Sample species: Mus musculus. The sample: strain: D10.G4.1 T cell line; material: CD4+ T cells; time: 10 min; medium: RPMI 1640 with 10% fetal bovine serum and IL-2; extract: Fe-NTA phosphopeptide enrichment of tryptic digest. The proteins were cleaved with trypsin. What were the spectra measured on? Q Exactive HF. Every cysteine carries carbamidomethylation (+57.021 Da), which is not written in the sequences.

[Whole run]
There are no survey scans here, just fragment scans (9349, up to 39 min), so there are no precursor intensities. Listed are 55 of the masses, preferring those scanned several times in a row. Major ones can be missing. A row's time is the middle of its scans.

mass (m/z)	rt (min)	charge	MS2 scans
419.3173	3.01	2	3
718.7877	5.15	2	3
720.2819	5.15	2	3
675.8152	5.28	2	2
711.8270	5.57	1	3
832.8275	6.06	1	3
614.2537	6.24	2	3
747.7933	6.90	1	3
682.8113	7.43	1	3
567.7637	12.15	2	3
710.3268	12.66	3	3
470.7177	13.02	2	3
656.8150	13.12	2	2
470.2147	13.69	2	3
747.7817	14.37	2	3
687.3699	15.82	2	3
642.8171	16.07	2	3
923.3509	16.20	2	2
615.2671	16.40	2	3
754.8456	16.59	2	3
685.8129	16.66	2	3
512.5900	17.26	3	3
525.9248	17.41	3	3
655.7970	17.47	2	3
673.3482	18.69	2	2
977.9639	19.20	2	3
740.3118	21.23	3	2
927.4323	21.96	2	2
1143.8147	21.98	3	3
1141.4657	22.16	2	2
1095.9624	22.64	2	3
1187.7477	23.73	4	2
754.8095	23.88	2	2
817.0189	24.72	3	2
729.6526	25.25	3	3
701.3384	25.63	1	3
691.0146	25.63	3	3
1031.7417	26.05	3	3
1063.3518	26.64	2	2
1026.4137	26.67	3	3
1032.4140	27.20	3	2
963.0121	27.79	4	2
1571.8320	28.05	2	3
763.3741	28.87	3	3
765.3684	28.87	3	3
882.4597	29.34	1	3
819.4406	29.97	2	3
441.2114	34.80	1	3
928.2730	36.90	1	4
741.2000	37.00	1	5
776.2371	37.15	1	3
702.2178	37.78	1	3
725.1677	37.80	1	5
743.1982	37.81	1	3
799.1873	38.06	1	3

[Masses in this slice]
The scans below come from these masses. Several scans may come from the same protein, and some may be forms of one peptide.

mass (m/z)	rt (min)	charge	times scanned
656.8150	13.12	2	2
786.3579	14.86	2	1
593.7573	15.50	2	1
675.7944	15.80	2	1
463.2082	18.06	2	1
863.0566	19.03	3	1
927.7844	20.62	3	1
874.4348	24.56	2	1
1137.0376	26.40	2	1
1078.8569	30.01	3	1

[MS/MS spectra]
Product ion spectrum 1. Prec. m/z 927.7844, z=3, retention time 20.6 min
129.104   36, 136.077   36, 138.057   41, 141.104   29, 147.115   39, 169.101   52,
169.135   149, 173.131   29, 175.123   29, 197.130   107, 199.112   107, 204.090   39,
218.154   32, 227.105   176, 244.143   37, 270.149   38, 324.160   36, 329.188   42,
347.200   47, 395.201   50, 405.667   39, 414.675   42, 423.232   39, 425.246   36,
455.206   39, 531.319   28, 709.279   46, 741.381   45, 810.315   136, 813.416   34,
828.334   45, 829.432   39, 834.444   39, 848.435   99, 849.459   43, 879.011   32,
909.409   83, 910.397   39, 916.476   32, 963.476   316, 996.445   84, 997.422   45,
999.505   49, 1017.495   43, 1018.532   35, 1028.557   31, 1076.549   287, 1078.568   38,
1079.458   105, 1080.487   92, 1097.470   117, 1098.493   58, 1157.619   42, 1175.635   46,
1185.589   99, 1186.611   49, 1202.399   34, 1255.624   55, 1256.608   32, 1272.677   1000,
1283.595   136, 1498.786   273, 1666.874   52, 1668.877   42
What each peak is: 1272.677 = y12, 963.476 = y9, 1076.549 = y10, 1498.786 = y14, 227.105 = internal PE, 169.135 = internal PV-CO, 810.315 = b7-H2O, 1283.595 = b12, 1097.470 = b10-H2O, 197.130 = internal PV, 199.112 = internal TP, 848.435 = y8, 1185.589 = b12-H3PO4, 996.445 = b9-H2O, 909.409 = b8-H2O, 169.101 = internal PA, 1666.874 = y16, 347.200 = y3, 709.279 = b6-H2O, 1175.635 = y11, 741.381 = y14-NH3(2+), 997.422 = b9-NH3, 828.334 = b7, 1017.495 = b10-H3PO4, 414.675 = b7(2+), 1157.619 = y11-H2O, 329.188 = y3-H2O, 455.206 = b8-H2O(2+), 147.115 = y1, 405.667 = b7-H2O(2+), 829.432 = b8-H3PO4, 423.232 = internal PEPV, 270.149 = internal TPA, 244.143 = b2, 129.104 = y1-H2O, 324.160 = internal PEP, 425.246 = internal PVID, 916.476 = b9-H3PO4, 218.154 = y2, 141.104 = internal PA-CO, 531.319 = y5
Peptide: RSS(ph)TSQTVSTPAPEPVIDSTEAIEAK, 45%; or RSST(ph)SQTVSTPAPEPVIDSTEAIEAK, 20%; or RSSTS(ph)QTVSTPAPEPVIDSTEAIEAK, 20%; or RS(ph)STSQTVSTPAPEPVIDSTEAIEAK, 5%
These differ only in where the modification sits.
Protein: Nucleoprotein TPR (Tpr, F6ZDS4)

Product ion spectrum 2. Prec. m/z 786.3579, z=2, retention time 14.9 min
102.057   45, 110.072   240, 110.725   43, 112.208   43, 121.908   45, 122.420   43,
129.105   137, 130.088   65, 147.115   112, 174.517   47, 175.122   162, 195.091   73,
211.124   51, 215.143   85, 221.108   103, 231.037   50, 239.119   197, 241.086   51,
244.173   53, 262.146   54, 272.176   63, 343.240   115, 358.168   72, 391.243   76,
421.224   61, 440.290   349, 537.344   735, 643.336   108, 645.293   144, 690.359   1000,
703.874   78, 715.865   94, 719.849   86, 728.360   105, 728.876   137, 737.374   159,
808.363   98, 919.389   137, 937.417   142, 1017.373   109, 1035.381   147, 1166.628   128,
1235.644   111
What each peak is: 537.344 = y5, 440.290 = y4, 110.072 = imm H, 239.119 = b2, 737.374 = parent-H3PO4(2+), 1035.381 = b8, 937.417 = b8-H3PO4, 129.105 = y1-H2O, 1166.628 = y10, 343.240 = y3, 147.115 = y1, 1235.644 = y11-H3PO4, 1017.373 = b8-H2O, 221.108 = b2-H2O, 808.363 = b7-H3PO4, 130.088 = y1-NH3, 421.224 = b4-H3PO4, 211.124 = a2, 102.057 = imm E
Peptide: HTS(ph)LEEEEPPPVK, 98%
Protein: Histone-lysine N-methyltransferase NSD3 (Nsd3, Q6P2L6)

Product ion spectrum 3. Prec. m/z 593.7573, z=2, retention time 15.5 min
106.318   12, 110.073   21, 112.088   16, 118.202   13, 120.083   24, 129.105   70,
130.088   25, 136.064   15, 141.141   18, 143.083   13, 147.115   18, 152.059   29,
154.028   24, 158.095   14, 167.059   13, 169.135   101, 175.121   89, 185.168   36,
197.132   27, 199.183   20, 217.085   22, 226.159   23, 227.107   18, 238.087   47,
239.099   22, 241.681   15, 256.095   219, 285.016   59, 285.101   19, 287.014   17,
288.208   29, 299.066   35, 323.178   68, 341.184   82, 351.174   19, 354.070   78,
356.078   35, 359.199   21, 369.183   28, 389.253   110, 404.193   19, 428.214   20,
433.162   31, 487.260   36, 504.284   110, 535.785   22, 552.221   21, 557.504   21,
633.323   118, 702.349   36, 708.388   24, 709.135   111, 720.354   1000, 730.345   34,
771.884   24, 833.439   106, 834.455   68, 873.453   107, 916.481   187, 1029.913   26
What each peak is: 720.354 = y6, 256.095 = b3-H3PO4, 916.481 = y8-H3PO4, 633.323 = y5, 389.253 = y3, 504.284 = y4, 833.439 = y7, 175.121 = y1, 354.070 = b3, 487.260 = y4-NH3, 702.349 = y6-H2O, 288.208 = y2, 369.183 = b4-H3PO4, 217.085 = internal SE, 112.088 = imm R-NH3, 158.095 = y1-NH3
Peptide: DGT(ph)ISEDTIR, 99%
Protein: Tumor susceptibility gene 101 protein (Tsg101, Q61187)

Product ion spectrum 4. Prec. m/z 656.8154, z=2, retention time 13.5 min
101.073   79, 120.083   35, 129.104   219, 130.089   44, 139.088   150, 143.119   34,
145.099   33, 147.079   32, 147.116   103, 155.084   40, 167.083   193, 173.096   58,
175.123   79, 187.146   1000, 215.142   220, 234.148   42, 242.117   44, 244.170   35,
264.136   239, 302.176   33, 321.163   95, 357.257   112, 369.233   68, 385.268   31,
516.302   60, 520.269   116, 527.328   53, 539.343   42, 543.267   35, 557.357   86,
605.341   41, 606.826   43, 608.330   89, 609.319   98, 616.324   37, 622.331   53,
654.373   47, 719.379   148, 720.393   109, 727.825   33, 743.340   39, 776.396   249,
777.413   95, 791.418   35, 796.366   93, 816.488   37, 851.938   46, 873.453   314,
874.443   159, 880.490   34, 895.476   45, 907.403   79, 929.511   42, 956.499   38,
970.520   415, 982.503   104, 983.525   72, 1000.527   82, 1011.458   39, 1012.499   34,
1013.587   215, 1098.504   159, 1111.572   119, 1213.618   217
What each peak is: 187.146 = a2, 215.142 = b2, 129.104 = y1-H2O, 1098.504 = y10, 357.257 = y3, 147.116 = y1, 796.366 = y7, 1000.527 = y10-H3PO4, 101.073 = imm Q, 907.403 = y8-NH3, 527.328 = y5-H3PO4, 130.089 = y1-NH3, 1011.458 = y9, 302.176 = b3
Peptide: TLSSQGNTS(ph)PLK, 75%; or TLSSQGNT(ph)SPLK, 15%
These differ only in where the modification sits.
Protein: Leupaxin (Lpxn, Q99N69)

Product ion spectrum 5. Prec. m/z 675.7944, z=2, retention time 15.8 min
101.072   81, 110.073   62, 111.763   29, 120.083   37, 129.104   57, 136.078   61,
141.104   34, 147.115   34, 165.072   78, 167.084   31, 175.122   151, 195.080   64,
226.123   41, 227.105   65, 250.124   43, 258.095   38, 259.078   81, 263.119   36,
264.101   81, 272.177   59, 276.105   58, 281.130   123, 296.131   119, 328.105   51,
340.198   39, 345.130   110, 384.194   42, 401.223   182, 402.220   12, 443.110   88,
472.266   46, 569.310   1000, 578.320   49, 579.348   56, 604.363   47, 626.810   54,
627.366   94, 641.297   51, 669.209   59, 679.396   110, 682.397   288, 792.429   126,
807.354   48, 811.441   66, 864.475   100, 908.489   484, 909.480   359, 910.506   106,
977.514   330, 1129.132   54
What each peak is: 569.310 = y5, 908.489 = y8, 977.514 = y9-H3PO4, 682.397 = y6, 401.223 = y3, 175.122 = y1, 345.130 = b3-H3PO4, 443.110 = b3, 101.072 = imm Q, 259.078 = b2-NH3, 811.441 = y7, 227.105 = internal PE, 669.209 = b5, 276.105 = b2, 626.810 = parent-H3PO4(2+), 384.194 = y3-NH3, 258.095 = b2-H2O
Peptide: M(ox)QS(ph)PELPAPER, 99%
Protein: Isoform 1 of Protein scribble homolog (Scrib, Q80U72-1) (or a close relative)

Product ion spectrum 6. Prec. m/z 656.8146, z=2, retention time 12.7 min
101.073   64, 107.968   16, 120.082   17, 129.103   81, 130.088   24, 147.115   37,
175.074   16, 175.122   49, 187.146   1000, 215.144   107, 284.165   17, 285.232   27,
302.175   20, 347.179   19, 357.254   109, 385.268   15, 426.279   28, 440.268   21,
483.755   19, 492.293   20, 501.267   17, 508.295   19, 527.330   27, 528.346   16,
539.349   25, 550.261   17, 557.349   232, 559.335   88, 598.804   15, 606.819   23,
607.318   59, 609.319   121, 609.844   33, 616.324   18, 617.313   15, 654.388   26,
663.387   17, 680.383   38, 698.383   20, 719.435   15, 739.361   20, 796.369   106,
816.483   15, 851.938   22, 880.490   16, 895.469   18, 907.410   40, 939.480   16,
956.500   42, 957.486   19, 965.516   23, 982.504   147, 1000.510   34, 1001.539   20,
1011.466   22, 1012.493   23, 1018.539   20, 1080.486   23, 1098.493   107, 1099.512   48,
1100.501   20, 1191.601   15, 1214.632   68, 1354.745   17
What each peak is: 187.146 = a2, 357.254 = y3, 1098.493 = y10, 215.144 = b2, 796.369 = y7, 129.103 = y1-H2O, 101.073 = imm Q, 907.410 = y8-NH3, 147.115 = y1, 1000.510 = y10-H3PO4, 426.279 = y4-H3PO4, 527.330 = y5-H3PO4, 130.088 = y1-NH3, 1080.486 = y10-H2O, 1011.466 = y9, 302.175 = b3, 284.165 = b3-H2O, 175.074 = internal SS
Peptide: TLSSQGNTS(ph)PLK, 95%; or TLSSQGNT(ph)SPLK, 5%
These differ only in where the modification sits.
Protein: Leupaxin (Lpxn, Q99N69)

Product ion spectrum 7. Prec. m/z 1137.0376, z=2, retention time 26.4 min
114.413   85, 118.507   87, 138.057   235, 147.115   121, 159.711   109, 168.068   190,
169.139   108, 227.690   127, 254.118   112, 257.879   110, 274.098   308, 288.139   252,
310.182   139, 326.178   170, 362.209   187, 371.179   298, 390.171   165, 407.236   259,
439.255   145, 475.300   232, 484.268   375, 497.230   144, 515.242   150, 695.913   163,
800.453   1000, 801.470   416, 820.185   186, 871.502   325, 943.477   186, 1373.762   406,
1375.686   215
What each peak is: 800.453 = y7, 1373.762 = y12, 484.268 = b4-H2O, 871.502 = y8, 371.179 = b3-H2O, 288.139 = b2, 475.300 = y4, 362.209 = y3, 326.178 = internal PEV, 390.171 = internal PEY, 147.115 = y1
Peptide: TWTLCGT(ph)PEYLAPEVIQSK, 50%; or TWT(ph)LCGTPEYLAPEVIQSK, 40%
These differ only in where the modification sits.
Protein: cAMP-dependent protein kinase catalytic subunit PRKX (Prkx, Q922R0)

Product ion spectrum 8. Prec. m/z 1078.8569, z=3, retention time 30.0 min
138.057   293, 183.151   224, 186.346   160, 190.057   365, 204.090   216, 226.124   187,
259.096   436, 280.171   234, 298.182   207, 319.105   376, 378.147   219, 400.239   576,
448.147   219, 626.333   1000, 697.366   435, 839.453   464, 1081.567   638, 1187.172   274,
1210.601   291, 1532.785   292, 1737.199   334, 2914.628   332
What each peak is: 626.333 = y6, 1081.567 = y13, 400.239 = y4, 839.453 = y9, 319.105 = b2, 190.057 = b1, 280.171 = internal LSP-H2O, 448.147 = b3, 378.147 = internal PLS(ph), 298.182 = internal LSP, 226.124 = internal PGA
Peptide: (ac)-M(ox)EEPLS(ph)PPPESGLLSPLLQGGGAAAAPEPGAR, 40%; or (ac)-M(ox)EEPLSPPPESGLLS(ph)PLLQGGGAAAAPEPGAR, 15%
These differ only in where the modification sits.
Protein: Inosine-5'-monophosphate dehydrogenase (Impdh1, F7DEU6), if the peptide is right

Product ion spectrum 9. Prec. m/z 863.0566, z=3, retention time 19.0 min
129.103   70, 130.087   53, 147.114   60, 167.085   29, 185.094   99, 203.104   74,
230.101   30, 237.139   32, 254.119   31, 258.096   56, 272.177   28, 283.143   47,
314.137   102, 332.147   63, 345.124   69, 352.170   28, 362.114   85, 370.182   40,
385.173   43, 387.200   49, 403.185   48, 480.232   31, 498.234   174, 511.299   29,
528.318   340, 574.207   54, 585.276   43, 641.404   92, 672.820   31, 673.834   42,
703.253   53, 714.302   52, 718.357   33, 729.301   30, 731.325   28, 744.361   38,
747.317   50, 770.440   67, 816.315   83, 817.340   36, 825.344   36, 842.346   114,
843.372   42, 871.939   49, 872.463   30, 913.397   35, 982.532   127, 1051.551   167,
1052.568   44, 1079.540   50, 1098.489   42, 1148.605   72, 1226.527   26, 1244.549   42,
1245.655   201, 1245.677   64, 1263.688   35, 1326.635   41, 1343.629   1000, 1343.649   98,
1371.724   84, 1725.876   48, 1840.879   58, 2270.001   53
What each peak is: 1343.629 = y12, 528.318 = y5, 1245.655 = y12-H3PO4, 498.234 = internal PGSQQ, 1051.551 = y10-H3PO4, 982.532 = y9, 314.137 = b3-H2O, 185.094 = b2-H2O, 641.404 = y6, 362.114 = internal PPS(ph), 203.104 = b2, 1148.605 = y11-H3PO4, 129.103 = y1-H2O, 345.124 = internal PCS, 770.440 = y7, 332.147 = b3, 147.114 = y1, 1840.879 = y17, 130.087 = y1-NH3, 871.939 = y17-H3PO4(2+), 403.185 = b4, 283.143 = internal PAN, 385.173 = b4-H2O, 729.301 = b7-H2O, 1226.527 = b12-H2O
Peptide: TTEAPCSPGSQQPPS(ph)PDELPANVK, 99%
Protein: Isoform 1 of Protein scribble homolog (Scrib, Q80U72-1)

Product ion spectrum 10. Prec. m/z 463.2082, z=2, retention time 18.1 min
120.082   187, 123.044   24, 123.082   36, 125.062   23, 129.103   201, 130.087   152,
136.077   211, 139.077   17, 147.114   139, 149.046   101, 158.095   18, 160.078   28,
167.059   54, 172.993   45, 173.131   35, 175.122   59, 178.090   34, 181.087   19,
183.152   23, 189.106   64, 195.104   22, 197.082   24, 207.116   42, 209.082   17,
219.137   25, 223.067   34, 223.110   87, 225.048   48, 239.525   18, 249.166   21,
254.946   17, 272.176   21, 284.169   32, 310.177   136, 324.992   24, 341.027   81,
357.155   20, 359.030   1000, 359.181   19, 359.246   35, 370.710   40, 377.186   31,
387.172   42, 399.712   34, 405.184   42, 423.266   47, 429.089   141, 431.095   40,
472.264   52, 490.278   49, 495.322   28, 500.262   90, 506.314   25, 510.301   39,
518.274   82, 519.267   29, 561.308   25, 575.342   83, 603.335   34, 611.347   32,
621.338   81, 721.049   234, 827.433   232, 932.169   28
What each peak is: 136.077 = imm Y, 129.103 = y1-H2O, 120.082 = imm F, 130.087 = y1-NH3, 147.114 = y1, 310.177 = y2, 518.274 = b5-H3PO4, 423.266 = y3, 405.184 = b4-H3PO4, 370.710 = y6-H2O(2+), 510.301 = y4, 611.347 = y5
Peptide: S(ph)FTSLYK, 98%
Protein: Centrosomal protein of 170 kDa (Cep170, Q6A065)

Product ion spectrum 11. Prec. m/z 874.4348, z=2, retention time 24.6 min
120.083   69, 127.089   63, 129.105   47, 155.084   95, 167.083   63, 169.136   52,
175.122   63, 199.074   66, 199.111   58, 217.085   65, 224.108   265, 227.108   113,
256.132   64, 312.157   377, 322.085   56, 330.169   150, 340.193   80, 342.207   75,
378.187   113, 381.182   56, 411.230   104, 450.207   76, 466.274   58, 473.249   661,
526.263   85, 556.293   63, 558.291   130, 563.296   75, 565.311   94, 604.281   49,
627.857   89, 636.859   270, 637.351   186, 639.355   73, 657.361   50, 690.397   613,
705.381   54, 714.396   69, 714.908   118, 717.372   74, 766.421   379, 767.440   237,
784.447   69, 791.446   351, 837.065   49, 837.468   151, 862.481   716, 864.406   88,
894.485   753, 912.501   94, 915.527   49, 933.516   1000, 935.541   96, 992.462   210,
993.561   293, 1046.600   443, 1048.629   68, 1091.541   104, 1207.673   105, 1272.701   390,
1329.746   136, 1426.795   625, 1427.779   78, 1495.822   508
What each peak is: 933.516 = y9, 862.481 = y8, 1426.795 = y14, 690.397 = y6, 1495.822 = y15-H3PO4, 1046.600 = y10, 1272.701 = y12, 791.446 = y7, 636.859 = y12(2+), 224.108 = b3-H3PO4, 1329.746 = y13, 155.084 = b2, 627.857 = y12-H2O(2+), 717.372 = b8-H3PO4, 120.083 = imm F, 256.132 = internal PAS, 127.089 = a2, 175.122 = y1, 322.085 = b3, 381.182 = internal PGPE, 705.381 = y14-NH3(2+), 915.527 = y9-H2O, 604.281 = b7-H3PO4
Peptide: GPS(ph)PGPELAATPASIFR, 90%
Protein: GAS2-like protein 1 (Gas2l1, Q8JZP9)

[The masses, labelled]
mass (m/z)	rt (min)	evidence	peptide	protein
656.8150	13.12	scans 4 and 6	TLSSQGNTS(ph)PLK (site uncertain)	Lpxn
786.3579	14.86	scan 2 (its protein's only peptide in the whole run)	HTS(ph)LEEEEPPPVK	Nsd3 (rests on one peptide)
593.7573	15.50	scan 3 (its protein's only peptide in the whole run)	DGT(ph)ISEDTIR	Tsg101 (rests on one peptide)
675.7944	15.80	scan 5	M(ox)QS(ph)PELPAPER	Scrib (or a close relative)
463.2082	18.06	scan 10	S(ph)FTSLYK	Cep170
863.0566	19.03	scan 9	TTEAPCSPGSQQPPS(ph)PDELPANVK	Scrib
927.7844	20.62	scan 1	RSS(ph)TSQTVSTPAPEPVIDSTEAIEAK (site uncertain)	Tpr
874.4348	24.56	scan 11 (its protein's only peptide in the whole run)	GPS(ph)PGPELAATPASIFR	Gas2l1 (rests on one peptide)
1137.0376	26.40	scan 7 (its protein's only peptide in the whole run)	TWTLCGT(ph)PEYLAPEVIQSK (site uncertain)	Prkx (rests on one peptide)
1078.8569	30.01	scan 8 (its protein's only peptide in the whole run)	(ac)-M(ox)EEPLS(ph)PPPESGLLSPLLQGGGAAAAPEPGAR (only a guess)	Impdh1, if the peptide is right (rests on one peptide)

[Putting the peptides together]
- Scans 5 and 9: 2 peptides of Isoform 1 of Protein scribble homolog (Scrib, Q80U72-1). These scans cover residues 1278-1301 and 1455-1465 of its 1612 residues. 1 of the peptides could also come from a close relative.